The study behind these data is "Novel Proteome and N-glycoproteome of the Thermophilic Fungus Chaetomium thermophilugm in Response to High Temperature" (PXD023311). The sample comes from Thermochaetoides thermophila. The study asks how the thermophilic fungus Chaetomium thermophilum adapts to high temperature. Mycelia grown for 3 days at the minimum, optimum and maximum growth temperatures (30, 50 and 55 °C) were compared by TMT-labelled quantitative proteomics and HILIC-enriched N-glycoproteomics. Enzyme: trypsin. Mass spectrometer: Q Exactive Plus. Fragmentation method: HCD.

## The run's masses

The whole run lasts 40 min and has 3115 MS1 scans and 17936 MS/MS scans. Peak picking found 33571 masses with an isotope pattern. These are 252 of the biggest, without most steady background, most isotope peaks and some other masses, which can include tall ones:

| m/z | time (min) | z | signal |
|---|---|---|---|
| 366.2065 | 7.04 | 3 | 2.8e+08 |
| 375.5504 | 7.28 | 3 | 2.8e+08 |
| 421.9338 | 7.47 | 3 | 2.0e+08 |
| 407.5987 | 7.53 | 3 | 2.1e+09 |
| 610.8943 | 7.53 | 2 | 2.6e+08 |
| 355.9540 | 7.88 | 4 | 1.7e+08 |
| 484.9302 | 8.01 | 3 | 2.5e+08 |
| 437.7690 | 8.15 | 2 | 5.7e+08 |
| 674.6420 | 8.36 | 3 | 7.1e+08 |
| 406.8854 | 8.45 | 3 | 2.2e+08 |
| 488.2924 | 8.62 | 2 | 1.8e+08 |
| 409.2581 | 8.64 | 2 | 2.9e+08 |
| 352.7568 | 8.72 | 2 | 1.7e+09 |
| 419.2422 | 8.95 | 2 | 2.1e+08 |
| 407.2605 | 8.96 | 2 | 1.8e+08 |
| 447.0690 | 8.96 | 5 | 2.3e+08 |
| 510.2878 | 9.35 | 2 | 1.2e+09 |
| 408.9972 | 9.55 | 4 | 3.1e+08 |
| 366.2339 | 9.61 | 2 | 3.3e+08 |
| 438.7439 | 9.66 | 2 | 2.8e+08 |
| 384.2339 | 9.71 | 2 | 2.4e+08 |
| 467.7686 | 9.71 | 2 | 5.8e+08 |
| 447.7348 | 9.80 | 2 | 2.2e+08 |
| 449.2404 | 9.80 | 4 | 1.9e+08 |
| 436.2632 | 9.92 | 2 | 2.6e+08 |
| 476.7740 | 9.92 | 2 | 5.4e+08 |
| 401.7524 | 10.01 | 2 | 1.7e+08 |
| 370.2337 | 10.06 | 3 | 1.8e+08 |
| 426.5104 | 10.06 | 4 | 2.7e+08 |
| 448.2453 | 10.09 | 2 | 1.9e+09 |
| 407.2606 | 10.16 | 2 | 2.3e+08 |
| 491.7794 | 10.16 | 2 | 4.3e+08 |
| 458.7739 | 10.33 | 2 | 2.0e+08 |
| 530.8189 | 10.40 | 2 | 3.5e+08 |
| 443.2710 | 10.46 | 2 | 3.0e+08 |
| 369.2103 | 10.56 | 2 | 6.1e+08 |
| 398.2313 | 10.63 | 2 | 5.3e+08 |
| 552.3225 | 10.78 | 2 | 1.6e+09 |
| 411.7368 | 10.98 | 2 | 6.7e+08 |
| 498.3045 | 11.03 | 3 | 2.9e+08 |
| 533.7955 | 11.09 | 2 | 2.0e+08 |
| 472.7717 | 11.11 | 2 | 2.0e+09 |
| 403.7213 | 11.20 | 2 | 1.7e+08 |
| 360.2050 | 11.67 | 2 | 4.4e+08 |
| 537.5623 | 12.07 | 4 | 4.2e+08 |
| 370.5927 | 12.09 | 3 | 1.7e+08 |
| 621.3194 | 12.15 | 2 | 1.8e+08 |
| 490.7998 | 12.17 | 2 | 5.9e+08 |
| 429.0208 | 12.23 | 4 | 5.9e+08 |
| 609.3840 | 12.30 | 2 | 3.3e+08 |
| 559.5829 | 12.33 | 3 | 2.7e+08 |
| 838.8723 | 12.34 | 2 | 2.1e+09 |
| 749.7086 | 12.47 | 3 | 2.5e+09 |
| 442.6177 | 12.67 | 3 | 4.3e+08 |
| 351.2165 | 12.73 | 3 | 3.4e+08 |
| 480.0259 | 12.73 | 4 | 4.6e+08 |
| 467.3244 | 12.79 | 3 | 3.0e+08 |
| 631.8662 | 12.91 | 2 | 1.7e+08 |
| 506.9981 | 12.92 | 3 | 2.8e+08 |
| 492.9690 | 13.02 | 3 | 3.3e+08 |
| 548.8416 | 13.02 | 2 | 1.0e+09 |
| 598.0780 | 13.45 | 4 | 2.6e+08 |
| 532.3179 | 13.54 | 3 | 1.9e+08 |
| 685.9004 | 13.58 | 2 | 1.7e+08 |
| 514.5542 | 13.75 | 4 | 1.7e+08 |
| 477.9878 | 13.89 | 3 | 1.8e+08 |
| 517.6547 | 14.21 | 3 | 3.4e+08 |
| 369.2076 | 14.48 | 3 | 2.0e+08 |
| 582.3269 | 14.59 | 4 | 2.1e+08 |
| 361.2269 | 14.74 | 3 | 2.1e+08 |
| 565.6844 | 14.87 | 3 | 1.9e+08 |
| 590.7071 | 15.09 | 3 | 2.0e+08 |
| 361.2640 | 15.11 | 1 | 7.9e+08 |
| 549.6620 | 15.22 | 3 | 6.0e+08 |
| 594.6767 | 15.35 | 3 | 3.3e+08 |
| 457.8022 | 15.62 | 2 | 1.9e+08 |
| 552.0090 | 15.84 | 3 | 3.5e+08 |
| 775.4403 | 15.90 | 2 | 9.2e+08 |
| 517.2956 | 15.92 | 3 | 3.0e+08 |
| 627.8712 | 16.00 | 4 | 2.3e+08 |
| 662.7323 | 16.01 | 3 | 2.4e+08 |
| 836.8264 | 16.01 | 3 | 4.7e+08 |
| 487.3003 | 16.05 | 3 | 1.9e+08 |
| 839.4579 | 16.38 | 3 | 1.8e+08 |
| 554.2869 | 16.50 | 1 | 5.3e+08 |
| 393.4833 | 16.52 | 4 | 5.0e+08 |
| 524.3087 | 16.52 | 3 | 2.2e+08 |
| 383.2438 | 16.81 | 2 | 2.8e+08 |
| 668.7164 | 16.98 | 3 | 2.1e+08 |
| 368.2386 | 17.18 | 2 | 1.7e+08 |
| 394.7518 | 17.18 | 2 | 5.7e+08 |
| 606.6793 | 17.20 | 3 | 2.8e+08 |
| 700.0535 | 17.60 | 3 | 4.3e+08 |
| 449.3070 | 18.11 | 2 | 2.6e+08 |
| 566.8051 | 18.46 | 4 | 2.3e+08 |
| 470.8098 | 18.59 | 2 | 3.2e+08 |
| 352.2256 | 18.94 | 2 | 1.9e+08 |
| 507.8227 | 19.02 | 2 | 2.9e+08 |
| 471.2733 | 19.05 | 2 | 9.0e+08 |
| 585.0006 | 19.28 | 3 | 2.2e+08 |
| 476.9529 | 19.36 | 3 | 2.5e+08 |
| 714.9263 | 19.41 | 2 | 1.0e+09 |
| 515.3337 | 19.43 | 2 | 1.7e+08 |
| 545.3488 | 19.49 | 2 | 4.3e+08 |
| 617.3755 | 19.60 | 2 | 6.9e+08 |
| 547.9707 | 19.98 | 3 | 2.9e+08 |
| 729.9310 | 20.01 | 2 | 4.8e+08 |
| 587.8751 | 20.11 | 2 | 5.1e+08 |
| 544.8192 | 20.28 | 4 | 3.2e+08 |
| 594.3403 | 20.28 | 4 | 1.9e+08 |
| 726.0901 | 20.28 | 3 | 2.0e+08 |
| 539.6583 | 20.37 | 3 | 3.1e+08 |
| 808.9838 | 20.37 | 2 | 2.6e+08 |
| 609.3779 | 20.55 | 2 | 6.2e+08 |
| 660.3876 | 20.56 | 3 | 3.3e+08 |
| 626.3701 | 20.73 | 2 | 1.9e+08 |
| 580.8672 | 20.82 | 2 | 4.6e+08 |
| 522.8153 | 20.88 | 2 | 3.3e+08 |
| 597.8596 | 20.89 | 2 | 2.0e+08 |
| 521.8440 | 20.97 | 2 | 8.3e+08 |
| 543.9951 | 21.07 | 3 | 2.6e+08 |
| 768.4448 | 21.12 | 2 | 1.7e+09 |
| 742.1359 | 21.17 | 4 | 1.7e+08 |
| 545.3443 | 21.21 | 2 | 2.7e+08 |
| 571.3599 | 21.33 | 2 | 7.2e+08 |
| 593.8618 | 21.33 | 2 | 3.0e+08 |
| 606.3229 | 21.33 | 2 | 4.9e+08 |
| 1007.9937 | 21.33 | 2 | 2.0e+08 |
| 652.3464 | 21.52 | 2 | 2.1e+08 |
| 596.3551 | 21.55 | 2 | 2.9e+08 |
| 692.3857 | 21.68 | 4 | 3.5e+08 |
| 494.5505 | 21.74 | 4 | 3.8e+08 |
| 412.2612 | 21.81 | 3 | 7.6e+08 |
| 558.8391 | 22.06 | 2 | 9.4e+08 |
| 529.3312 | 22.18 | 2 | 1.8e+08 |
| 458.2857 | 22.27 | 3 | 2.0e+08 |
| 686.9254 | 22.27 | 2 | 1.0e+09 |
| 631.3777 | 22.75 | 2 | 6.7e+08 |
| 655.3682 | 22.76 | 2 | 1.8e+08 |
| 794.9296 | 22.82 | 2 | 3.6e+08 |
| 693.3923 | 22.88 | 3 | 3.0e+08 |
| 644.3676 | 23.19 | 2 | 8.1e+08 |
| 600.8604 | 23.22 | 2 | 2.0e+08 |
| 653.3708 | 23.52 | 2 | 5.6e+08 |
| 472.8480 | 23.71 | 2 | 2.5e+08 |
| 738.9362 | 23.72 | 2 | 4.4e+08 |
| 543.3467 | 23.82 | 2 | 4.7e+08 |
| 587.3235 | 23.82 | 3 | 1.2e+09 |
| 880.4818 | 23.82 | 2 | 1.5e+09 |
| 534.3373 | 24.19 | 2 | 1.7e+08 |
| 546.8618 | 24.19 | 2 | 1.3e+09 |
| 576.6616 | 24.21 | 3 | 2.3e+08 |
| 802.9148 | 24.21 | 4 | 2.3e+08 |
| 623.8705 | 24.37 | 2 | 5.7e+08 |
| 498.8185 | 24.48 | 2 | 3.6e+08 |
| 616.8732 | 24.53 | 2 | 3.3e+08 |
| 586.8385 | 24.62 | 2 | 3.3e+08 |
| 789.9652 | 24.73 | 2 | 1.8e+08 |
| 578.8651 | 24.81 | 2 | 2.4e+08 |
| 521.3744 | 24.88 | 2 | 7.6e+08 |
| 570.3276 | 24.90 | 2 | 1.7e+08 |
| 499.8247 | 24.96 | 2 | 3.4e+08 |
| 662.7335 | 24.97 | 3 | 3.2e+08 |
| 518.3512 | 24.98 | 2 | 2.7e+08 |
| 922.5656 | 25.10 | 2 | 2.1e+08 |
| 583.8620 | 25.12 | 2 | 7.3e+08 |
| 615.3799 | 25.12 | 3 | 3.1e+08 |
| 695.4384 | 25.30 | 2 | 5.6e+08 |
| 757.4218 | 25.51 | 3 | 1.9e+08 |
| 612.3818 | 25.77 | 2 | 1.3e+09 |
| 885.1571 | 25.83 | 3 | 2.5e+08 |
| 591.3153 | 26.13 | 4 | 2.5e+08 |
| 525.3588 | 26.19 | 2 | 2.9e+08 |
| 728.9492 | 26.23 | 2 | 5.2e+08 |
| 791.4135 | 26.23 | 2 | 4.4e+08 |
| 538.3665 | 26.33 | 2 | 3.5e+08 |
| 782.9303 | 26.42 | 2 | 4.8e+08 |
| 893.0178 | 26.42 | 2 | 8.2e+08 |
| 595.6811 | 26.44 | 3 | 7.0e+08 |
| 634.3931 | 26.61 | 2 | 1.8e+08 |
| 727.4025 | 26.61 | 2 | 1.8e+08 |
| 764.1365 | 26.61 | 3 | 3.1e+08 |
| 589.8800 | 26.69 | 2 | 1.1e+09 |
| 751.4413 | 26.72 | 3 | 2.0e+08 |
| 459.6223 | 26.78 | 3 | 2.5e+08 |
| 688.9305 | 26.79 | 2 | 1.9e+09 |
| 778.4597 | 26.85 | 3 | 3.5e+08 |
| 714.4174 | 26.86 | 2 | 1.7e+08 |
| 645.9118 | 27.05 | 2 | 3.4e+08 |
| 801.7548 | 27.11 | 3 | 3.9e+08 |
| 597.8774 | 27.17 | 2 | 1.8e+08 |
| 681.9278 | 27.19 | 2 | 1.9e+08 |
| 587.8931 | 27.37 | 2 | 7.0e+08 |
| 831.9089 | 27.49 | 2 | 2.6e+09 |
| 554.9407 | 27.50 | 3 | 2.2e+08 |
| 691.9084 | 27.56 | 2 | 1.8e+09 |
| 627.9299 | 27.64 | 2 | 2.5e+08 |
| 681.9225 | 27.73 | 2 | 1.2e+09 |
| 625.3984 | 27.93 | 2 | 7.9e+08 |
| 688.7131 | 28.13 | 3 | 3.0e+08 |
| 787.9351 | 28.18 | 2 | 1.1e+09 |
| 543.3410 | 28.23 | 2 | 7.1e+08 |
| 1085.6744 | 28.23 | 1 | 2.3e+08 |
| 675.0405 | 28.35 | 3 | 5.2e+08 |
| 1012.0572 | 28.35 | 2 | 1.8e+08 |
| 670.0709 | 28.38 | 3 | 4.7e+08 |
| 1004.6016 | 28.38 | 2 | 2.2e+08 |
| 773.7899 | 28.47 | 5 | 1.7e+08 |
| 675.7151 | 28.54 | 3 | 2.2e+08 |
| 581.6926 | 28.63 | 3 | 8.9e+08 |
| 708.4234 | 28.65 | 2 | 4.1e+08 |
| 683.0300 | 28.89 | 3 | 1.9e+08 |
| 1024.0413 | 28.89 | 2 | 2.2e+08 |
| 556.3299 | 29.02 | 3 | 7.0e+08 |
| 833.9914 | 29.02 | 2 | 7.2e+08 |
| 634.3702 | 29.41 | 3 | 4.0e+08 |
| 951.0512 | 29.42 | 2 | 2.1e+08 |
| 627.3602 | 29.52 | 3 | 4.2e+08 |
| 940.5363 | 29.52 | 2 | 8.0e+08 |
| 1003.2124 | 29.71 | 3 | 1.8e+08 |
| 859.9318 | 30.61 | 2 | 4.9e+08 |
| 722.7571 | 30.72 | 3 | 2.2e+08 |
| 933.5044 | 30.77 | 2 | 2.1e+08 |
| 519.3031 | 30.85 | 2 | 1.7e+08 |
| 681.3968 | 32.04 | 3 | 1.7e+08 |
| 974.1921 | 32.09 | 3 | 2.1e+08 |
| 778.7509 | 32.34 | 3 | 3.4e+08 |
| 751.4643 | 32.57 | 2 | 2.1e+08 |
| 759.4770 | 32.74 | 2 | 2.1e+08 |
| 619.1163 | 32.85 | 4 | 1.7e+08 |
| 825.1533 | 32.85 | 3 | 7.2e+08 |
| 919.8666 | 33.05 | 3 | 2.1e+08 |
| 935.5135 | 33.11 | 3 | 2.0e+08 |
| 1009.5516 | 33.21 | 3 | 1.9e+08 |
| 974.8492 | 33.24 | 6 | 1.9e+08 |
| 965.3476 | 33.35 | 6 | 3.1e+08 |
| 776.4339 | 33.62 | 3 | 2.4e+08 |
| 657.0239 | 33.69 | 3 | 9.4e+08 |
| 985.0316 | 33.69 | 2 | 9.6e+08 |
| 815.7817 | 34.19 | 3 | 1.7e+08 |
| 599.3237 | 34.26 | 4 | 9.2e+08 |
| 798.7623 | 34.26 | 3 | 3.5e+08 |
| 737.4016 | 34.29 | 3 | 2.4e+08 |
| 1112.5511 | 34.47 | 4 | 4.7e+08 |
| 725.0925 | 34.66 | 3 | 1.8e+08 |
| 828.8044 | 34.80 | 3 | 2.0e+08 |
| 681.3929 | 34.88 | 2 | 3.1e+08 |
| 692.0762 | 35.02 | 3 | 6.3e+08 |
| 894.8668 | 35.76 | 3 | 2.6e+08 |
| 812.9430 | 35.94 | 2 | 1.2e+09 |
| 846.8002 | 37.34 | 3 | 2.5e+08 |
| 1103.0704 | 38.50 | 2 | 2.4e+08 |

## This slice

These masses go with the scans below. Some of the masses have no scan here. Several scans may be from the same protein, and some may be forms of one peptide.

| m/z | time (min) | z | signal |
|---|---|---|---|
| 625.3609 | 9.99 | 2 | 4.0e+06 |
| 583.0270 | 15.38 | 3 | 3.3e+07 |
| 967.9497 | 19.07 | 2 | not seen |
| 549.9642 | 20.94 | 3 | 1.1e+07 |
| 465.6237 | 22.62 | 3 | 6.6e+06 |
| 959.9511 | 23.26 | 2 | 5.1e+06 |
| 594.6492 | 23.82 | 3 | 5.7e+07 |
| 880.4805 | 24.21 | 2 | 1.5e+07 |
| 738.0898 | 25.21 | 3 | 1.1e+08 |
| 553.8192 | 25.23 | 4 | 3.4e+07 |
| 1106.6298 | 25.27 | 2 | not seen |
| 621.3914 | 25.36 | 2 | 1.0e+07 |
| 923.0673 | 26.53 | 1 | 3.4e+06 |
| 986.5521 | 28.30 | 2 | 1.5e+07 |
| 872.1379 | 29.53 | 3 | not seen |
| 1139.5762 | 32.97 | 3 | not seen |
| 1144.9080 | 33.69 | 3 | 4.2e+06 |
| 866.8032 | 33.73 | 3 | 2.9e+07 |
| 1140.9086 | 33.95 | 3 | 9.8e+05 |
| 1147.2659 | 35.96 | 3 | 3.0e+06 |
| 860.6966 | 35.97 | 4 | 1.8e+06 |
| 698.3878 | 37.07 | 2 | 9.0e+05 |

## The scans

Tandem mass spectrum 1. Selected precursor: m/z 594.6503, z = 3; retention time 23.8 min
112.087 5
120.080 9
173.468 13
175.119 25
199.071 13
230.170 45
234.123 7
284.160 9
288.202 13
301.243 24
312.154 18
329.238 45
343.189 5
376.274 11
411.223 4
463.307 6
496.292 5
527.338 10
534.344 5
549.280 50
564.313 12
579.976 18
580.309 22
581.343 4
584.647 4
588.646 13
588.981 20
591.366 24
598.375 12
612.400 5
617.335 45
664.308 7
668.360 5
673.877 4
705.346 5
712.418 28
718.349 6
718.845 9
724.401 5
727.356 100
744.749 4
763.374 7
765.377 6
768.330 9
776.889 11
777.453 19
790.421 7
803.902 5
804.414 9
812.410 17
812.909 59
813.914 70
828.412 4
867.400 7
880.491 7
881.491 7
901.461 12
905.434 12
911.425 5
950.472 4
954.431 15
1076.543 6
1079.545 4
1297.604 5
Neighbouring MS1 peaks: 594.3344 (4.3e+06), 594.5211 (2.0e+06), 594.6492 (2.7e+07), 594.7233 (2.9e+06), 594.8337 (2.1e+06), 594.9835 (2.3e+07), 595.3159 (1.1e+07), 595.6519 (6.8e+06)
Best match: no peptide assigned

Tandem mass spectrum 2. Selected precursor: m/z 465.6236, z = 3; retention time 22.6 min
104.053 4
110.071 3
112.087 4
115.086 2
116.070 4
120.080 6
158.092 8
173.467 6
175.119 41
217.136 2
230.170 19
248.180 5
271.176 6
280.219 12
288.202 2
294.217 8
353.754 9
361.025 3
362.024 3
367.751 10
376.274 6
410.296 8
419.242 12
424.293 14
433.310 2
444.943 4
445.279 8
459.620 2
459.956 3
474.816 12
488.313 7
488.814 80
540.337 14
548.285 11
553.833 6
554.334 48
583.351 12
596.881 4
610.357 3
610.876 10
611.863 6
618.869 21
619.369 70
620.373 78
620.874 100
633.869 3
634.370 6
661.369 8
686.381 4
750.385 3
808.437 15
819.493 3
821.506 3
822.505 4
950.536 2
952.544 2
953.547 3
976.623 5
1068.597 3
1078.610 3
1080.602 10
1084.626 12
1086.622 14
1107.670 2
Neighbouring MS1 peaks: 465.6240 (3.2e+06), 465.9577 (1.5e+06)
Best match: (tmt)-K(tmt)FIEMIR - 0.99
From: Uncharacterized protein (CTHT_0051550, G0SDF0, Chaetomium thermophilum)
Assigned peaks: y1 at 175.12; y2 at 288.20; y3 at 419.24; y4 at 548.29; y5 at 661.37; y6 at 808.44; b1++ at 294.22; b2++ at 367.75; b3++ at 424.29; b4 at 976.62; b4++ at 488.81; b5 at 1107.67; b5++ at 554.33; b6++ at 610.88; y1-NH3 at 158.09; y2-NH3 at 271.18; parent-H2O+++ at 459.62; imm(M) at 104.05; imm(R-NH3) at 112.09; imm(F) at 120.08; intact tag at 230.17; parent-H2O+++ iso1 at 459.96

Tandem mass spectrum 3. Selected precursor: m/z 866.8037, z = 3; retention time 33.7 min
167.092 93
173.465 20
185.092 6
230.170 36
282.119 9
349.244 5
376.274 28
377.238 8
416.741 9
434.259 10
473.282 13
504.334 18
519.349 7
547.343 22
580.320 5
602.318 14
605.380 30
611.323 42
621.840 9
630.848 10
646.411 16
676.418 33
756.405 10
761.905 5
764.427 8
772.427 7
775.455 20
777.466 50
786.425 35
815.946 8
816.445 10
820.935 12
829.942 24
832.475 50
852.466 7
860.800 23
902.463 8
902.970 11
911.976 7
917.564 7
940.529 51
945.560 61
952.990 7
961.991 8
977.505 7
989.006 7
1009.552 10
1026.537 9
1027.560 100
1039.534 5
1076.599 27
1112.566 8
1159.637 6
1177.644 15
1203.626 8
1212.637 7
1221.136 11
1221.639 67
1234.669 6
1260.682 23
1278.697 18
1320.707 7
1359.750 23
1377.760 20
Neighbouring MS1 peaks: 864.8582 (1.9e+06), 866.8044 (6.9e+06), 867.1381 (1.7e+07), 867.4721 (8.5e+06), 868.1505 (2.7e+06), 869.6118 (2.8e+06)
Best match: (tmt)-FGIVEGLMTTVH(cam)SYTATQK(tmt) - 0.90
From: Glyceraldehyde-3-phosphate dehydrogenase (CTHT_0004880, G0RXZ8, Chaetomium thermophilum)
Assigned peaks: y1 at 376.27; y2 at 504.33; y3 at 605.38; y4 at 676.42; y5 at 777.47; y6 at 940.53; y7 at 1027.56; y8 at 1221.64; y8++ at 611.32; y9 at 1320.71; y11++ at 761.91; y16++ at 1026.54; b1 at 377.24; b2 at 434.26; b3 at 547.34; b4 at 646.41; b5 at 775.46; b6 at 832.48; b7 at 945.56; b8 at 1076.60; b9 at 1177.64; b10 at 1278.70; b11 at 1377.76; b12++ at 786.43; b13++ at 829.94; b15++ at 961.99; y7-H2O at 1009.55; y8-H2O at 1203.63; y8-H2O++ at 602.32; b9-H2O at 1159.64; b10-H2O at 1260.68; b11-H2O at 1359.75; b13-H2O++ at 820.94; b14-H2O++ at 902.46; b15-H2O++ at 952.99; a1 at 349.24; a3 at 519.35; a7 at 917.56; parent-H2O+++ at 860.80; internal-H(cam)S at 282.12; intact tag at 230.17; b14-H2O++ iso1 at 902.97

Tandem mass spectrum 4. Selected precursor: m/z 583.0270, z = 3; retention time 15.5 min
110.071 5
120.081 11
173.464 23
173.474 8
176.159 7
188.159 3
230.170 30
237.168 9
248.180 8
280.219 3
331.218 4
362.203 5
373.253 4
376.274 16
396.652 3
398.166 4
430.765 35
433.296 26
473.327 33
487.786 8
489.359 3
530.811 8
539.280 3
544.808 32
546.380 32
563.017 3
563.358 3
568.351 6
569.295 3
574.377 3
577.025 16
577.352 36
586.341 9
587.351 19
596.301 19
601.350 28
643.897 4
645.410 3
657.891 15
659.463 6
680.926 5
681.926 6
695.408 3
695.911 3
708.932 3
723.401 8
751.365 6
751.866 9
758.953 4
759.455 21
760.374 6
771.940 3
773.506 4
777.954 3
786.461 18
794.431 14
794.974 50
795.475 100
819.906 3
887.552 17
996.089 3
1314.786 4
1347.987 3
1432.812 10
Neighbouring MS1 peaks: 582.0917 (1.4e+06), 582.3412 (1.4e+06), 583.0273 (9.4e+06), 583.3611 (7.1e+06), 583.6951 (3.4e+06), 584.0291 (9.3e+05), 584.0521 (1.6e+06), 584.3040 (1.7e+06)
Best match: (tmt)-TK(tmt)D(cam)NNLLGK(tmt) - 0.90
From: Heat shock protein 70-like protein (CTHT_0007430, G0RYP6, Chaetomium thermophilum)
Assigned peaks: y1 at 376.27; y2 at 433.30; y3 at 546.38; y4 at 659.46; y5 at 773.51; y6 at 887.55; y8++ at 708.93; b1 at 331.22; b3++ at 430.77; b4++ at 487.79; b5++ at 544.81; b6++ at 601.35; b7 at 1314.79; b7++ at 657.89; parent-H2O+++ at 577.03; parent-NH3+++ at 577.35; intact tag at 230.17

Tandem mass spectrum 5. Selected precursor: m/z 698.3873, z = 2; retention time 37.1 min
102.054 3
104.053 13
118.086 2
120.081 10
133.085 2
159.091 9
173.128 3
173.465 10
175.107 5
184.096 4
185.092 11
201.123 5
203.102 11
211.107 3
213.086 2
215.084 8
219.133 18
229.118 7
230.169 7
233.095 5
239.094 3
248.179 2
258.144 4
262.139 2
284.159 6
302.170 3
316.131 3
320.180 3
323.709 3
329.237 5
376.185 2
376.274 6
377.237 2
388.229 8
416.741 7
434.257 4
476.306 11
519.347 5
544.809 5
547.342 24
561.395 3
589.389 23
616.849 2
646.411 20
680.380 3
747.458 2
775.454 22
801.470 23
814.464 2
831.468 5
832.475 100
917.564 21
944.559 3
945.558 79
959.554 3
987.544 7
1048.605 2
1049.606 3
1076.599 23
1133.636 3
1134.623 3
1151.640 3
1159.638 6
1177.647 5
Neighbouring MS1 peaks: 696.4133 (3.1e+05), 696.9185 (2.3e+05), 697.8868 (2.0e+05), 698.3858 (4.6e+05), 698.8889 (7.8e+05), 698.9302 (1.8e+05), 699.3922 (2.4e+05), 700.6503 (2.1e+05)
Compared with scan 3, this peptide measures about 1202.63 Da lighter. Recurring here: that scan's b2, b3, b4, b5, b6, b7, b8 and b9.
Best match: (tmt)-FGIVEGLMTTV - 0.99
From: Glyceraldehyde-3-phosphate dehydrogenase (CTHT_0004880, G0RXZ8, Chaetomium thermophilum)
Assigned peaks: y1 at 118.09; y2 at 219.13; y3 at 320.18; b1 at 377.24; b2 at 434.26; b3 at 547.34; b4 at 646.41; b5 at 775.45; b6 at 832.48; b7 at 945.56; b8 at 1076.60; b9 at 1177.65; y2-H2O at 201.12; y3-H2O at 302.17; b6-H2O at 814.46; b9-H2O at 1159.64; a3 at 519.35; a5 at 747.46; a7 at 917.56; a8 at 1048.61; internal-TT-CO at 175.11; internal-TT-H2O at 185.09; internal-TT at 203.10; internal-VE-H2O at 211.11; internal-MT-H2O at 215.08; internal-VE at 229.12; internal-MT at 233.10; imm(E) at 102.05; imm(M) at 104.05; imm(F) at 120.08; intact tag at 230.17

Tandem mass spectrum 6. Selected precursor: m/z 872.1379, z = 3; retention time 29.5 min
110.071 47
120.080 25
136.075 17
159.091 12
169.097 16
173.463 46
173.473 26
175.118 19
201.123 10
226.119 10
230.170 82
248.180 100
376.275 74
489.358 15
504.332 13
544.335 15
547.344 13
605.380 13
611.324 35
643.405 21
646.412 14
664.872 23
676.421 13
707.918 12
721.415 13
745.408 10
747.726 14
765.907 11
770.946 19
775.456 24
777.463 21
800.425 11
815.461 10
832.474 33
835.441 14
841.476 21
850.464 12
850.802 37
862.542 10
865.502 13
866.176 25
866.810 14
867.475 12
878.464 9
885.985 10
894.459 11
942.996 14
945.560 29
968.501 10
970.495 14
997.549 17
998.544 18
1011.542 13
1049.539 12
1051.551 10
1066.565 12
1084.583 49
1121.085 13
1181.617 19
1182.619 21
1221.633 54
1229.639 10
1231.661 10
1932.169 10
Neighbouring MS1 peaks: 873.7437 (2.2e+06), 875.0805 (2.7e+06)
Best match: no confident match

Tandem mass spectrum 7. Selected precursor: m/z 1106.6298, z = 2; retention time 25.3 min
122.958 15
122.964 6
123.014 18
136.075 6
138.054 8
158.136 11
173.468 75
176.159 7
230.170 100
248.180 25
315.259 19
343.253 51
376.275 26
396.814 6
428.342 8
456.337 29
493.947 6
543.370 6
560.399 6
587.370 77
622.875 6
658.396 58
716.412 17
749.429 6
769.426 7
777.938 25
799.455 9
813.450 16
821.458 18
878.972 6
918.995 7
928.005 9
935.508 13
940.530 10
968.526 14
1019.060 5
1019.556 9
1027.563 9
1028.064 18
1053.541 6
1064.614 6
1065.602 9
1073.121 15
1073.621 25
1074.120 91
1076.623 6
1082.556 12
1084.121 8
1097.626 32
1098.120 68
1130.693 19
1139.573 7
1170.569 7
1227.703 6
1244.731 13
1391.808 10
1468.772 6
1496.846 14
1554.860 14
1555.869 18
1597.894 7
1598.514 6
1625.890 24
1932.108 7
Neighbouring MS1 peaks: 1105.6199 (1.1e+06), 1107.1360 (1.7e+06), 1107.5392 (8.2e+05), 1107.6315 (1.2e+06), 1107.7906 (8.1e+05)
Best match: (tmt)-LISDYFNGK(tmt)EPNK(tmt) - 0.99
From: Heat shock protein 70-like protein (CTHT_0007430, G0RYP6, Chaetomium thermophilum)
Assigned peaks: y1 at 376.28; y3 at 587.37; y4 at 716.41; y6 at 1130.69; y7 at 1244.73; y7++ at 622.88; y8 at 1391.81; y9 at 1554.86; y9++ at 777.94; y11++ at 878.97; y12++ at 935.51; b1 at 343.25; b2 at 456.34; b3 at 543.37; b4 at 658.40; b5 at 821.46; b6 at 968.53; b9 at 1496.85; b10 at 1625.89; b10++ at 813.45; b12++ at 919.00; y7-NH3 at 1227.70; y9-NH3++ at 769.43; a1 at 315.26; a2 at 428.34; a6 at 940.53; a10 at 1597.89; parent-H2O++ at 1097.63; parent-NH3++ at 1098.12; imm(Y) at 136.08; intact tag at 230.17; y9 iso1 at 1555.87

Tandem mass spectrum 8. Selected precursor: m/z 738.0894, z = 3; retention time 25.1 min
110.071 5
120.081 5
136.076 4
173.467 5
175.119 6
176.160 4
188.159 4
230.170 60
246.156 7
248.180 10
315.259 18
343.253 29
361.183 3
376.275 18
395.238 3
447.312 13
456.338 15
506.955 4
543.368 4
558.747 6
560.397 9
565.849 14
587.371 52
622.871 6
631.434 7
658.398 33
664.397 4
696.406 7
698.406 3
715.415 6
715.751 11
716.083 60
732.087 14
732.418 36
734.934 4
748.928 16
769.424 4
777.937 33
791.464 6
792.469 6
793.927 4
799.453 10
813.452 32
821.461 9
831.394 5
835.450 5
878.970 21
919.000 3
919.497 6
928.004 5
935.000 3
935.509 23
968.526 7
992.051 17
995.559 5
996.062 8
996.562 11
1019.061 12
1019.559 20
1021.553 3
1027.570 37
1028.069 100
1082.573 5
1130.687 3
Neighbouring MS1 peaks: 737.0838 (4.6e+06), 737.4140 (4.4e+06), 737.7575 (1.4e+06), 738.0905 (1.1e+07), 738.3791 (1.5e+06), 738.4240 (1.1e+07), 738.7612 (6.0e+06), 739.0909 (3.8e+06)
The same neutral mass as scan 7, in a different charge state and at about the same time. Shared peaks include scan 7's b12++, y1, y3, y6, y7++, y9++, y11++ and y12++.
Best match: (tmt)-LISDYFNGK(tmt)EPNK(tmt) - 0.99
From: Heat shock protein 70-like protein (CTHT_0007430, G0RYP6, Chaetomium thermophilum)
Assigned peaks: y1 at 376.28; y3 at 587.37; y6 at 1130.69; y6++ at 565.85; y7++ at 622.87; y8++ at 696.41; y9++ at 777.94; y10++ at 835.45; y11++ at 878.97; y12++ at 935.51; b1 at 343.25; b2 at 456.34; b3 at 543.37; b4 at 658.40; b5 at 821.46; b6 at 968.53; b7 at 1082.57; b9++ at 748.93; b10++ at 813.45; b12++ at 919.00; y4-H2O at 698.41; y9-NH3++ at 769.42; a1 at 315.26; parent-H2O+++ at 732.09; parent-NH3+++ at 732.42; imm(F) at 120.08; imm(Y) at 136.08; intact tag at 230.17; b12++ iso1 at 919.50

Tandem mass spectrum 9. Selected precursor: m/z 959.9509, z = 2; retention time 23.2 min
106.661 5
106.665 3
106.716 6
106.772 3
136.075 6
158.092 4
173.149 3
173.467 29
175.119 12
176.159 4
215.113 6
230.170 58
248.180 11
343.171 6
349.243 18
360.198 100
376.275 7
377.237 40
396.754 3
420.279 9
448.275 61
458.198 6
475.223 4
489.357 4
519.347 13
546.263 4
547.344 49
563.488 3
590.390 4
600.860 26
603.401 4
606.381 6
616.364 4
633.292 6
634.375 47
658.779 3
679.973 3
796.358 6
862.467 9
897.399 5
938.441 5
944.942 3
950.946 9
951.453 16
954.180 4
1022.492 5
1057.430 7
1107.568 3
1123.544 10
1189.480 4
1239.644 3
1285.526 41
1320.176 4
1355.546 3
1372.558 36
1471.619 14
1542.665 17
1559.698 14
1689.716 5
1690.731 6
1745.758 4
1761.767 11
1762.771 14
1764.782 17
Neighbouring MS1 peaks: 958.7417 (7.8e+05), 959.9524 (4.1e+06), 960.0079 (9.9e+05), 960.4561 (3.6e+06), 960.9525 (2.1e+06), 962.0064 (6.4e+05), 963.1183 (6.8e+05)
Best match: (tmt)-FAVSPMC(cam)TYSADGAGR - 0.99
From: NADH:flavin oxidoreductase/NADH oxidase N-terminal domain-containing protein (CTHT_0052870, G0SDS9, Chaetomium thermophilum)
Assigned peaks: y1 at 175.12; y4 at 360.20; y5 at 475.22; y6 at 546.26; y7 at 633.29; y8 at 796.36; y9 at 897.40; y10 at 1057.43; y12 at 1285.53; y13 at 1372.56; y14 at 1471.62; y15 at 1542.67; b1 at 377.24; b2 at 448.28; b3 at 547.34; b4 at 634.38; b6 at 862.47; b7 at 1022.49; b8 at 1123.54; b12 at 1559.70; y1-NH3 at 158.09; y2-NH3 at 215.11; y4-NH3 at 343.17; y5-NH3 at 458.20; y13-NH3 at 1355.55; b4-H2O at 616.36; a1 at 349.24; a2 at 420.28; a3 at 519.35; a4 at 606.38; parent-H2O++ at 950.95; imm(Y) at 136.08; intact tag at 230.17; parent-H2O++ iso1 at 951.45

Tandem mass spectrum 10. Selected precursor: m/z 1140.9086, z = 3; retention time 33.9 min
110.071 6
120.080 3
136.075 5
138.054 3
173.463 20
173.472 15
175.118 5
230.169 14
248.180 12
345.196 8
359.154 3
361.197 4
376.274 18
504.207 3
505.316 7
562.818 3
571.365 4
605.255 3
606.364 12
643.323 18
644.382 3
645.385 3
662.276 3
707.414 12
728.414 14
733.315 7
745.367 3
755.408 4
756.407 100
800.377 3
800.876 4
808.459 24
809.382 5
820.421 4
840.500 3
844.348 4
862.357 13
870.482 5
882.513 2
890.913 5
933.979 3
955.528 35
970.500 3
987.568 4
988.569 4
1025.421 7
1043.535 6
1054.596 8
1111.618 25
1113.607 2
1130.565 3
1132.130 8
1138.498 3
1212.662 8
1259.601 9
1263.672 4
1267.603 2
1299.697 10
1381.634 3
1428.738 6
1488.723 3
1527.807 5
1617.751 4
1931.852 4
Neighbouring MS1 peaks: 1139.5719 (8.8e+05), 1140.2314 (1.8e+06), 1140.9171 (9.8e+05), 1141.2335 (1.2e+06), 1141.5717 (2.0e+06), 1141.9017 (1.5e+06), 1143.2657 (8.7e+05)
Best match: (tmt)-DPSNIPW(kyn)SETGAEYIVESTGVFTTTEK(tmt) - 0.90
From: Glyceraldehyde-3-phosphate dehydrogenase (CTHT_0004880, G0RXZ8, Chaetomium thermophilum)
Assigned peaks: y1 at 376.27; y2 at 505.32; y3 at 606.36; y4 at 707.41; y5 at 808.46; y6 at 955.53; y7 at 1054.60; y8 at 1111.62; y9 at 1212.66; y10 at 1299.70; y11 at 1428.74; y12 at 1527.81; b1 at 345.20; b4 at 643.32; b5 at 756.41; b7 at 1043.54; b8 at 1130.57; b9 at 1259.60; b12 at 1488.72; b13 at 1617.75; y12-H2O++ at 755.41; a5 at 728.41; internal-ETGA at 359.15; internal-PW(kyn)SE at 504.21; internal-PW(kyn)SET at 605.26; internal-PW(kyn)SETG at 662.28; imm(F) at 120.08; imm(Y) at 136.08; intact tag at 230.17

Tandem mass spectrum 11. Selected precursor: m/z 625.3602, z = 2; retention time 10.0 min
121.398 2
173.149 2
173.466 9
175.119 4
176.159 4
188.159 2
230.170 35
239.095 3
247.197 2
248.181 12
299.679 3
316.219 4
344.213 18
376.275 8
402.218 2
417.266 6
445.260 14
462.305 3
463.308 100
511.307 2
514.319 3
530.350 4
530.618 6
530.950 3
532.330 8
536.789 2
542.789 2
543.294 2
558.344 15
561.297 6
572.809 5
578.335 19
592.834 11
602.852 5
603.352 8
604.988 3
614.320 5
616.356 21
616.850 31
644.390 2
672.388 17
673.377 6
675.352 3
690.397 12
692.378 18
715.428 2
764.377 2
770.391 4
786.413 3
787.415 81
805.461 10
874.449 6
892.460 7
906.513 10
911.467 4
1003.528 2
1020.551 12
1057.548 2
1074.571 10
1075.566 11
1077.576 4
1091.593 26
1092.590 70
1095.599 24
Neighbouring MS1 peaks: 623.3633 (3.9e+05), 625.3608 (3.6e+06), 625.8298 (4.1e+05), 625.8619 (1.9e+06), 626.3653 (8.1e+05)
Best match: (tmt)-NTLNDSK(tmt) - 0.99
From: Heat shock protein 70-like protein (CTHT_0007430, G0RYP6, Chaetomium thermophilum)
Assigned peaks: y1 at 376.28; y2 at 463.31; y3 at 578.34; y4 at 692.38; y5 at 805.46; y6 at 906.51; b1 at 344.21; b2 at 445.26; b3 at 558.34; b4 at 672.39; b5 at 787.42; b6 at 874.45; y4-NH3 at 675.35; b5-NH3 at 770.39; a1 at 316.22; a2 at 417.27; a3 at 530.35; a4 at 644.39; parent-H2O++ at 616.36; parent-NH3++ at 616.85; intact tag at 230.17

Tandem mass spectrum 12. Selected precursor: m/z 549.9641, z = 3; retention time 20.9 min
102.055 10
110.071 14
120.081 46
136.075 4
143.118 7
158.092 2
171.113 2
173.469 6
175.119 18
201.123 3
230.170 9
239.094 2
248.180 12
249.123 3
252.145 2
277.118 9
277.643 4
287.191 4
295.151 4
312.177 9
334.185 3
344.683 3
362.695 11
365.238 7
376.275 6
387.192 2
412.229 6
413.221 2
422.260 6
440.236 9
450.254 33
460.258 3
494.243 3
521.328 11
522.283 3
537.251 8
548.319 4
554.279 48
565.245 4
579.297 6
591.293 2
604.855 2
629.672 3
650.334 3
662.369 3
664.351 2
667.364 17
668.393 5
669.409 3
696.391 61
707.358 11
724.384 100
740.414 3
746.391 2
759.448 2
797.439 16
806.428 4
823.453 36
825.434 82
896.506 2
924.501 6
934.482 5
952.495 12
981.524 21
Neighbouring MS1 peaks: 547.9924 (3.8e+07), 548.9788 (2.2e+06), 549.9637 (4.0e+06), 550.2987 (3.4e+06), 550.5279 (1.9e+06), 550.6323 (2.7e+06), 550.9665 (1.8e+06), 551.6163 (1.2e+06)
Best match: (tmt)-GYVFEVGINQHR - 0.99
From: Amidohydrolase-related domain-containing protein (CTHT_0051770, G0SDH2, Chaetomium thermophilum)
Assigned peaks: y1 at 175.12; y2 at 312.18; y3 at 440.24; y4 at 554.28; y4++ at 277.64; y5 at 667.36; y5++ at 334.19; y6 at 724.38; y6++ at 362.70; y7 at 823.45; y7++ at 412.23; y8 at 952.50; b1 at 287.19; b2 at 450.25; b4 at 696.39; b5 at 825.43; b6 at 924.50; b7 at 981.52; y1-NH3 at 158.09; y2-NH3 at 295.15; y4-NH3 at 537.25; y5-NH3 at 650.33; y6-NH3 at 707.36; y7-NH3 at 806.43; y8-H2O at 934.48; a2 at 422.26; a3 at 521.33; a4 at 668.39; a5 at 797.44; a6 at 896.51; internal-GI-CO at 143.12; internal-GI at 171.11; internal-FE-CO at 249.12; internal-FE at 277.12; imm(E) at 102.06; imm(H) at 110.07; imm(F) at 120.08; imm(Y) at 136.08; intact tag at 230.17

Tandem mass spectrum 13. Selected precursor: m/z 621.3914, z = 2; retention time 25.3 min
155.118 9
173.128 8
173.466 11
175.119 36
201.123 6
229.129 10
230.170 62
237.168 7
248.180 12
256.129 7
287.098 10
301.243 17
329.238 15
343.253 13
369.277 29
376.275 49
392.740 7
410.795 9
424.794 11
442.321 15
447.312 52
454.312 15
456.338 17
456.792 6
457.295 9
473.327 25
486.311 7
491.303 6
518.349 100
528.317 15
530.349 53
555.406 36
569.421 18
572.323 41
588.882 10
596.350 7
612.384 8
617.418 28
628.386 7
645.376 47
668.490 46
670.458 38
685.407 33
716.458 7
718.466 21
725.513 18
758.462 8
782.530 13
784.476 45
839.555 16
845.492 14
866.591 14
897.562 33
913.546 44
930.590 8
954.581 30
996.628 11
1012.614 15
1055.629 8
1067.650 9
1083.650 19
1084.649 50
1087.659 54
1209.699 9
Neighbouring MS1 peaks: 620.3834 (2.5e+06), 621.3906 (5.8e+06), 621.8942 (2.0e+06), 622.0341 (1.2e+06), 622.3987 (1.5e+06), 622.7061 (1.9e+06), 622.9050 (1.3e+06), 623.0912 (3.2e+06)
Best match: (tmt)-VGADLVLVAR - 0.99
From: NADH:flavin oxidoreductase/NADH oxidase N-terminal domain-containing protein (CTHT_0052870, G0SDS9, Chaetomium thermophilum)
Assigned peaks: y1 at 175.12; y6 at 670.46; y9 at 913.55; b1 at 329.24; b3 at 457.30; b4 at 572.32; b5 at 685.41; b6 at 784.48; b7 at 897.56; b8 at 996.63; y2-NH3 at 229.13; a1 at 301.24; parent-H2O++ at 612.38; intact tag at 230.17

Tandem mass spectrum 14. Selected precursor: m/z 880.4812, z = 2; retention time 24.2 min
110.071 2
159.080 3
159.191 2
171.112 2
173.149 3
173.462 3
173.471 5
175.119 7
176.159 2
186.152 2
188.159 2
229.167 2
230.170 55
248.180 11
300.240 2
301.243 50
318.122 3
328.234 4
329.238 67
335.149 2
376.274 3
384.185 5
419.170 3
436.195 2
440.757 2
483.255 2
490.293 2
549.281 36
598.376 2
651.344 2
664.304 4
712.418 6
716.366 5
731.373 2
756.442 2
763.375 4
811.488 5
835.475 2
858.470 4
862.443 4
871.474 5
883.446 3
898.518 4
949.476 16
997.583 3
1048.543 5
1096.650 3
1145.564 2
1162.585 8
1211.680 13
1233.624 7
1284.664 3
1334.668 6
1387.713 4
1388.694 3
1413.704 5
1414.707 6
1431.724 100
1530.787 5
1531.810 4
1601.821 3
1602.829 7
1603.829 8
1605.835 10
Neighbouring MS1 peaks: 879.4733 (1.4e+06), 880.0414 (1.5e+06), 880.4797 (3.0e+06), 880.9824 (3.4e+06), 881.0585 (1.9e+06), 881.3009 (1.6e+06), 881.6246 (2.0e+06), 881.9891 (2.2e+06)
Best match: (tmt)-VPTANVSVVDLTC(cam)R - 0.99
From: Glyceraldehyde-3-phosphate dehydrogenase (CTHT_0004880, G0RXZ8, Chaetomium thermophilum)
Assigned peaks: y1 at 175.12; y2 at 335.15; y3 at 436.20; y4 at 549.28; y5 at 664.30; y6 at 763.38; y7 at 862.44; y8 at 949.48; y9 at 1048.54; y10 at 1162.59; y11 at 1233.62; y12 at 1334.67; y13 at 1431.72; y13++ at 716.37; b1 at 329.24; b4 at 598.38; b5 at 712.42; b6 at 811.49; b7 at 898.52; b8 at 997.58; b9 at 1096.65; b10 at 1211.68; y2-NH3 at 318.12; y3-NH3 at 419.17; y10-NH3 at 1145.56; y13-H2O at 1413.70; y13-NH3 at 1414.71; a1 at 301.24; parent-H2O++ at 871.47; internal-PTAN at 384.19; internal-PTANV at 483.26; intact tag at 230.17

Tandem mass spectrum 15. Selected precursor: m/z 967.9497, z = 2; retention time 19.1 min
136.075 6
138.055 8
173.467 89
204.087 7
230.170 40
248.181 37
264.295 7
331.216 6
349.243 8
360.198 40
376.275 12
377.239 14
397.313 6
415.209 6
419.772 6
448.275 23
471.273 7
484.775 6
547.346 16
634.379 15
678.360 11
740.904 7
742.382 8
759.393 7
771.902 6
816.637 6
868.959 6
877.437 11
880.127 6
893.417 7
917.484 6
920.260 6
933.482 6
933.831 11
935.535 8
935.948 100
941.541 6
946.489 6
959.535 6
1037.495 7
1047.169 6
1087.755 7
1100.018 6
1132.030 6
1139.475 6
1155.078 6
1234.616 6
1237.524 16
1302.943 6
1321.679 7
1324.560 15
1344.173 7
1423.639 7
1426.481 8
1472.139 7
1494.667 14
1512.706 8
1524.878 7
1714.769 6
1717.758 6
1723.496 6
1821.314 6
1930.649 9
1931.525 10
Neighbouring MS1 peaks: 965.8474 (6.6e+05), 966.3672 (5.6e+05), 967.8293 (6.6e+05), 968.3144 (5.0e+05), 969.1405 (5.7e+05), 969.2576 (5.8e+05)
Compared with scan 9, this peptide measures about 16.00 Da heavier. The peaks in common include that scan's b1, b2, b3, b4 and y4.
Best match: (tmt)-FAVSPM(ox)C(cam)TYSADGAGR - 0.90
From: NADH:flavin oxidoreductase/NADH oxidase N-terminal domain-containing protein (CTHT_0052870, G0SDS9, Chaetomium thermophilum)
Assigned peaks: y4 at 360.20; b1 at 377.24; b2 at 448.28; b3 at 547.35; b4 at 634.38; y12-CH4SO at 1237.52; y13-CH4SO at 1324.56; y15-CH4SO at 1494.67; a1 at 349.24; parent-CH4SO++ at 935.95; imm(Y) at 136.08; intact tag at 230.17

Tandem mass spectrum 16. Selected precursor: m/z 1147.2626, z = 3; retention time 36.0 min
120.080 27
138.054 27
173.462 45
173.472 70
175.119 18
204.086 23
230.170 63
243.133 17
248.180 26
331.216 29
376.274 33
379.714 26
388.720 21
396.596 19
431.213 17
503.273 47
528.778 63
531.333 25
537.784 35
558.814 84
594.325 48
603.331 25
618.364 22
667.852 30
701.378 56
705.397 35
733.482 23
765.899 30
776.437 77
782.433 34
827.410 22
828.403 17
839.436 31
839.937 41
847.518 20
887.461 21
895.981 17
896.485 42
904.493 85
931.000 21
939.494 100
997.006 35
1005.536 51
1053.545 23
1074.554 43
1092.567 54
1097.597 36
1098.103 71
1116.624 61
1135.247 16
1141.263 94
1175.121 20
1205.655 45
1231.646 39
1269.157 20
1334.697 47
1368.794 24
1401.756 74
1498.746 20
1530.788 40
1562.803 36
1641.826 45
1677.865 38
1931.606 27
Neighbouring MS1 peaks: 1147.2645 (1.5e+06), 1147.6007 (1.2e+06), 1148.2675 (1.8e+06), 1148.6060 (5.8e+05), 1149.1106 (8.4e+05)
Best match: (tmt)-TLSSSAQTSIEIDSLFEGIDFYTSITRAR via the M+2 peak - 0.90
From: Heat shock protein 70-like protein (CTHT_0007430, G0RYP6, Chaetomium thermophilum)
Assigned peaks: y1 at 175.12; b1 at 331.22; b3 at 531.33; b4 at 618.36; b5 at 705.40; b6 at 776.44; b7 at 904.49; b8 at 1005.54; b9 at 1092.57; b10 at 1205.66; b11 at 1334.70; b13 at 1562.80; b7-NH3 at 887.46; b9-H2O at 1074.55; internal-TSIE at 431.21; imm(F) at 120.08; intact tag at 230.17

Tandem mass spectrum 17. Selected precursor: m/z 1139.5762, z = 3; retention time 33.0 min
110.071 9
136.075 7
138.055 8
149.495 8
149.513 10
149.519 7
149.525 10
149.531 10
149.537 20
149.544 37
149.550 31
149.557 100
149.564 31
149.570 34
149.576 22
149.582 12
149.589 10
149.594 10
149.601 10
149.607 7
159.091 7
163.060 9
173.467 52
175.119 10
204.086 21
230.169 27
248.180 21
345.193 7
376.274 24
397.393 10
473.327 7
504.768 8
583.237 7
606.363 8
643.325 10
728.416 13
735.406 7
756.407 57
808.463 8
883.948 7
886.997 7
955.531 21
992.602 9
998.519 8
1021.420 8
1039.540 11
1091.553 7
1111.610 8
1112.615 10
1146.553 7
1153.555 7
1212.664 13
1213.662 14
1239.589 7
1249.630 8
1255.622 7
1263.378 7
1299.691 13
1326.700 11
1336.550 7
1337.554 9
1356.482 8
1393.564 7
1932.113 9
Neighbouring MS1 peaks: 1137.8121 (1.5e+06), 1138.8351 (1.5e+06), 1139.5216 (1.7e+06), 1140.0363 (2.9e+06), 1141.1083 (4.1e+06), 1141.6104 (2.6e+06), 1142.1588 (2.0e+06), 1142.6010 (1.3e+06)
Relative to scan 10, this peptide measures about 4.00 Da lighter. Shared peaks include that scan's b5, y1, y3, y5, y6, y8, y9 and y10. Shifted by that mass: that scan's b7 to 1039.54, b9 to 1255.62.
Best match: (tmt)-DPSNIPWSETGAEYIVESTGVFTTTEK(tmt) - 0.90
From: Glyceraldehyde-3-phosphate dehydrogenase (CTHT_0004880, G0RXZ8, Chaetomium thermophilum)
Assigned peaks: y1 at 376.27; y3 at 606.36; y5 at 808.46; y6 at 955.53; y8 at 1111.61; y9 at 1212.66; y10 at 1299.69; b1 at 345.19; b4 at 643.33; b5 at 756.41; b7 at 1039.54; b9 at 1255.62; a5 at 728.42; imm(Y) at 136.08; imm(W) at 159.09; intact tag at 230.17; y8 iso1 at 1112.62; y9 iso1 at 1213.66

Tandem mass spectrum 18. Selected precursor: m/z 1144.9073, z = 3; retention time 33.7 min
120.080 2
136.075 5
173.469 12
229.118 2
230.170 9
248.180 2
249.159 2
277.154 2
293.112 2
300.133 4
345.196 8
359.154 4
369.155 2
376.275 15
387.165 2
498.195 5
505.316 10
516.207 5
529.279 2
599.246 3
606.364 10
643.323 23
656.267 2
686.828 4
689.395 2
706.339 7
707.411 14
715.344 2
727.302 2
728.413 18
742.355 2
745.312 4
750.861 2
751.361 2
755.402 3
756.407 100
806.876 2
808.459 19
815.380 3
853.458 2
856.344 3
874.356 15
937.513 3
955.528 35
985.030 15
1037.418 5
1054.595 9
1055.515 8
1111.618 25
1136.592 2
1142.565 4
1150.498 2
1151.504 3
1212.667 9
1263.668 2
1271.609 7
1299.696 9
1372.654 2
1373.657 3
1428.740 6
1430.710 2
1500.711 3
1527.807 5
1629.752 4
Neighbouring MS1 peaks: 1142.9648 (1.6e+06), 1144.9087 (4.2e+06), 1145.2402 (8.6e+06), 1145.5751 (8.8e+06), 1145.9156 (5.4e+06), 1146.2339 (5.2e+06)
Compared with scan 17, the neutral mass is about 15.99 Da heavier. Recurring here: that scan's b5, y1, y3, y5, y6, y8, y9 and y10. Moved by the same mass: that scan's b9 to 1271.61.
Best match: (tmt)-DPSNIPW(ox)SETGAEYIVESTGVFTTTEK(tmt) - 0.75 or other - 0.25
From: Glyceraldehyde-3-phosphate dehydrogenase (CTHT_0004880, G0RXZ8, Chaetomium thermophilum), if the peptide is right
Assigned peaks: y1 at 376.28; y2 at 505.32; y3 at 606.36; y4 at 707.41; y5 at 808.46; y6 at 955.53; y7 at 1054.60; y8 at 1111.62; y9 at 1212.67; y10 at 1299.70; y11 at 1428.74; y12 at 1527.81; b1 at 345.20; b3 at 529.28; b4 at 643.32; b5 at 756.41; b6 at 853.46; b8 at 1142.57; b9 at 1271.61; b10 at 1372.65; b12 at 1500.71; b13 at 1629.75; y4-H2O at 689.40; y6-H2O at 937.51; y12-H2O++ at 755.40; a5 at 728.41; internal-VE at 229.12; internal-YI-CO at 249.16; internal-YI at 277.15; internal-EY at 293.11; internal-PW(ox) at 300.13; internal-ETGA at 359.15; internal-PW(ox)S-H2O at 369.16; internal-PW(ox)S at 387.17; internal-PW(ox)SE at 516.21; imm(F) at 120.08; imm(Y) at 136.08; intact tag at 230.17; b10 iso1 at 1373.66

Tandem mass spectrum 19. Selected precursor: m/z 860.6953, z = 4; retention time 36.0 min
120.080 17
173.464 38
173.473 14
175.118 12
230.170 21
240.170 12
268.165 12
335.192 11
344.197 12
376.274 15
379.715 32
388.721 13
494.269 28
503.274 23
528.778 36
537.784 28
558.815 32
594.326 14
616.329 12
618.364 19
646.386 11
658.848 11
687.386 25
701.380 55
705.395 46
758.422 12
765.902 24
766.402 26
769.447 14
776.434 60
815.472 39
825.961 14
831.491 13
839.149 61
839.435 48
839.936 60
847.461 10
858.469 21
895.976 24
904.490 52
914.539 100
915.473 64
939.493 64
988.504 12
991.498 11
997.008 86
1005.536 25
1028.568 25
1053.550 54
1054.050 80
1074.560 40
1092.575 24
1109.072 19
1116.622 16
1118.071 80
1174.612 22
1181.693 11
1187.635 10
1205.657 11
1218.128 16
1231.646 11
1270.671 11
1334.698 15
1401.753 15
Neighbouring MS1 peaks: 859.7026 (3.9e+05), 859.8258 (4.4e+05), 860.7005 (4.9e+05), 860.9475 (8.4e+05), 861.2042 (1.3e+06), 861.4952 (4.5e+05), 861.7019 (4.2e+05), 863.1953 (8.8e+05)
Best match: (tmt)-TLSSSAQTSIEIDSLFEGIDFYTSITRAR via the M+2 peak - 0.90
From: Heat shock protein 70-like protein (CTHT_0007430, G0RYP6, Chaetomium thermophilum)
Assigned peaks: y1 at 175.12; b4 at 618.36; b5 at 705.40; b6 at 776.43; b7 at 904.49; b8 at 1005.54; b9 at 1092.58; b10 at 1205.66; b11 at 1334.70; b5-H2O at 687.39; b6-H2O at 758.42; b8-NH3 at 988.50; b9-H2O at 1074.56; b10-H2O at 1187.64; imm(F) at 120.08; intact tag at 230.17

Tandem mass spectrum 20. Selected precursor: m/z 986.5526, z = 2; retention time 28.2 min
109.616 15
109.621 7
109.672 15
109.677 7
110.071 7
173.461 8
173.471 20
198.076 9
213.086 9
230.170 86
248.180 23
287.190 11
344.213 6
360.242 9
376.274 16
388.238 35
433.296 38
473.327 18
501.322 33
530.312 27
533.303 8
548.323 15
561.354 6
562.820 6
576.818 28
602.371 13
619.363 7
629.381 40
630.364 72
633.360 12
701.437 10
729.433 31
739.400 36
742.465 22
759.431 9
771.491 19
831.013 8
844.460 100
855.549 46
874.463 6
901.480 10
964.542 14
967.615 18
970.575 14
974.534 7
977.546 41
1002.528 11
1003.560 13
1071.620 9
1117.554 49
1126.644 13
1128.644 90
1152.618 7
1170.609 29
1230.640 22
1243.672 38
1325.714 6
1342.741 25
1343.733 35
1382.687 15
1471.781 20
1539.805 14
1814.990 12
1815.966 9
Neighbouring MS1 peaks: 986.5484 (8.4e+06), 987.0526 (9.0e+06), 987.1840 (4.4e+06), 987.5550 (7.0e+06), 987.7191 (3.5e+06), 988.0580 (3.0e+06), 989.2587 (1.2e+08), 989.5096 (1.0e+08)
Best match: (tmt)-GTIEVDGTDLIVN(-nh3)GK(tmt) - 0.75 or other - 0.25
From: Glyceraldehyde-3-phosphate dehydrogenase (CTHT_0004880, G0RXZ8, Chaetomium thermophilum), if the peptide is right
Assigned peaks: y1 at 376.27; y2 at 433.30; y3 at 530.31; y4 at 629.38; y5 at 742.47; y6 at 855.55; y7 at 970.58; y8 at 1071.62; y9 at 1128.64; y10 at 1243.67; y11 at 1342.74; y12 at 1471.78; b1 at 287.19; b2 at 388.24; b3 at 501.32; b4 at 630.36; b5 at 729.43; b6 at 844.46; b7 at 901.48; b8 at 1002.53; b9 at 1117.55; b10 at 1230.64; b11 at 1343.73; b13 at 1539.81; b11-H2O at 1325.71; a2 at 360.24; a3 at 473.33; a4 at 602.37; a5 at 701.44; a8 at 974.53; parent-H2O++ at 977.55; intact tag at 230.17

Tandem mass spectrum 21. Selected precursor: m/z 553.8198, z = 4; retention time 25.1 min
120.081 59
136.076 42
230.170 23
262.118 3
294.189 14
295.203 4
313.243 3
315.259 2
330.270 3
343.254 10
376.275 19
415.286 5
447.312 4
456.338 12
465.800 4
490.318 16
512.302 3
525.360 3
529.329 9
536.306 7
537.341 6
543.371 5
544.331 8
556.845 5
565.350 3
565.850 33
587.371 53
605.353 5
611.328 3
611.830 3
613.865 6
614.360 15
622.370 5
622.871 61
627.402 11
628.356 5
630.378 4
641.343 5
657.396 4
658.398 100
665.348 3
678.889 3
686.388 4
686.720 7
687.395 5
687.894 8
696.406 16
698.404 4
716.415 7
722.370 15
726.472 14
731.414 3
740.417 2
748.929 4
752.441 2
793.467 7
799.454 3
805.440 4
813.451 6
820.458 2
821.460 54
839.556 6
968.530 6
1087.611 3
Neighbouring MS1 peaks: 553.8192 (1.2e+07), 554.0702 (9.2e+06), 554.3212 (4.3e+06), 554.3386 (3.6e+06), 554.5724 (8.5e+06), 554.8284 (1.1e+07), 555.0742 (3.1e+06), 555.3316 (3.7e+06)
The same neutral mass as scan 8, at another charge and at about the same time. Recurring here: that scan's b6, b9++, b10++, y1, y3, y6++, y7++ and y8++.
Best match: (tmt)-LISDYFNGK(tmt)EPNK(tmt) - 0.99
From: Heat shock protein 70-like protein (CTHT_0007430, G0RYP6, Chaetomium thermophilum)
Assigned peaks: y1 at 376.28; y2 at 490.32; y3 at 587.37; y3++ at 294.19; y4 at 716.42; y5++ at 537.34; y6++ at 565.85; y7++ at 622.87; y8++ at 696.41; b1 at 343.25; b2 at 456.34; b3 at 543.37; b4 at 658.40; b5 at 821.46; b6 at 968.53; b9++ at 748.93; b10++ at 813.45; y4-H2O at 698.40; y6-H2O++ at 556.85; y7-H2O++ at 613.87; y7-NH3++ at 614.36; y8-H2O++ at 687.40; y8-NH3++ at 687.89; b3-H2O at 525.36; b9-NH3++ at 740.42; a1 at 315.26; a5 at 793.47; internal-FN at 262.12; internal-GK(tmt) at 415.29; internal-NGK(tmt) at 529.33; internal-GK(tmt)E at 544.33; imm(F) at 120.08; imm(Y) at 136.08; intact tag at 230.17

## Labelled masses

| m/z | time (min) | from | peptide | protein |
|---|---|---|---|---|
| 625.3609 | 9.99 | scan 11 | (tmt)-NTLNDSK(tmt) | Heat shock protein 70-like protein (G0RYP6) |
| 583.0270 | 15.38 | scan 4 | (tmt)-TK(tmt)D(cam)NNLLGK(tmt) | Heat shock protein 70-like protein (G0RYP6) |
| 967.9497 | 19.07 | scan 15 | (tmt)-FAVSPM(ox)C(cam)TYSADGAGR | NADH:flavin oxidoreductase/NADH oxidase N-terminal domain-containing protein (G0SDS9) |
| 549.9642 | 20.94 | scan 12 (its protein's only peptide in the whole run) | (tmt)-GYVFEVGINQHR | Amidohydrolase-related domain-containing protein (G0SDH2) (rests on one peptide) |
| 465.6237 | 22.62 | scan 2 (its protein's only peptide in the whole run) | (tmt)-K(tmt)FIEMIR | Uncharacterized protein (G0SDF0) (rests on one peptide) |
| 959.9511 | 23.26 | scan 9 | (tmt)-FAVSPMC(cam)TYSADGAGR | NADH:flavin oxidoreductase/NADH oxidase N-terminal domain-containing protein (G0SDS9) |
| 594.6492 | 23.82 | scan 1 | unknown | - |
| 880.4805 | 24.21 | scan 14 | (tmt)-VPTANVSVVDLTC(cam)R | Glyceraldehyde-3-phosphate dehydrogenase (G0RXZ8) |
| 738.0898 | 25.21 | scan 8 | (tmt)-LISDYFNGK(tmt)EPNK(tmt) | Heat shock protein 70-like protein (G0RYP6) |
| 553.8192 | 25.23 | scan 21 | (tmt)-LISDYFNGK(tmt)EPNK(tmt) | Heat shock protein 70-like protein (G0RYP6) |
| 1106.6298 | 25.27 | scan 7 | (tmt)-LISDYFNGK(tmt)EPNK(tmt) | Heat shock protein 70-like protein (G0RYP6) |
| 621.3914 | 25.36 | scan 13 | (tmt)-VGADLVLVAR | NADH:flavin oxidoreductase/NADH oxidase N-terminal domain-containing protein (G0SDS9) |
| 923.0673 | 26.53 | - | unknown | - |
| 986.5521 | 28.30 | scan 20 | (tmt)-GTIEVDGTDLIVN(-nh3)GK(tmt) (uncertain) | Glyceraldehyde-3-phosphate dehydrogenase (G0RXZ8), if the peptide is right |
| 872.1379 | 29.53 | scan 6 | unknown | - |
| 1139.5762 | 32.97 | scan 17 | (tmt)-DPSNIPWSETGAEYIVESTGVFTTTEK(tmt) | Glyceraldehyde-3-phosphate dehydrogenase (G0RXZ8) |
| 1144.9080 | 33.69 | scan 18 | (tmt)-DPSNIPW(ox)SETGAEYIVESTGVFTTTEK(tmt) (uncertain) | Glyceraldehyde-3-phosphate dehydrogenase (G0RXZ8), if the peptide is right |
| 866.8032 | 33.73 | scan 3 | (tmt)-FGIVEGLMTTVH(cam)SYTATQK(tmt) | Glyceraldehyde-3-phosphate dehydrogenase (G0RXZ8) |
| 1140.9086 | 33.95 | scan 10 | (tmt)-DPSNIPW(kyn)SETGAEYIVESTGVFTTTEK(tmt) | Glyceraldehyde-3-phosphate dehydrogenase (G0RXZ8) |
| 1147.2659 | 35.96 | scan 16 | (tmt)-TLSSSAQTSIEIDSLFEGIDFYTSITRAR via the M+2 peak | Heat shock protein 70-like protein (G0RYP6) |
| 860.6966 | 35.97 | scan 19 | (tmt)-TLSSSAQTSIEIDSLFEGIDFYTSITRAR via the M+2 peak | Heat shock protein 70-like protein (G0RYP6) |
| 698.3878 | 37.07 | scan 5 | (tmt)-FGIVEGLMTTV | Glyceraldehyde-3-phosphate dehydrogenase (G0RXZ8) |

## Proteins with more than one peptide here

- Scans 3, 5, 10, 14 and 17: 4 peptides of Glyceraldehyde-3-phosphate dehydrogenase (CTHT_0004880, G0RXZ8, Chaetomium thermophilum). These scans cover residues 80-106, 167-185 and 234-247 of its 338 residues. Scans 18 and 20 may belong here too.
- Scans 4, 7, 8, 11, 16, 19 and 21: 4 peptides of Heat shock protein 70-like protein (CTHT_0007430, G0RYP6, Chaetomium thermophilum). These scans cover residues 271-299, 347-359, 449-457 and 550-556 of its 649 residues.
- Scans 9, 13 and 15: 2 peptides of NADH:flavin oxidoreductase/NADH oxidase N-terminal domain-containing protein (CTHT_0052870, G0SDS9, Chaetomium thermophilum). These scans cover residues 56-71 and 373-382 of its 419 residues.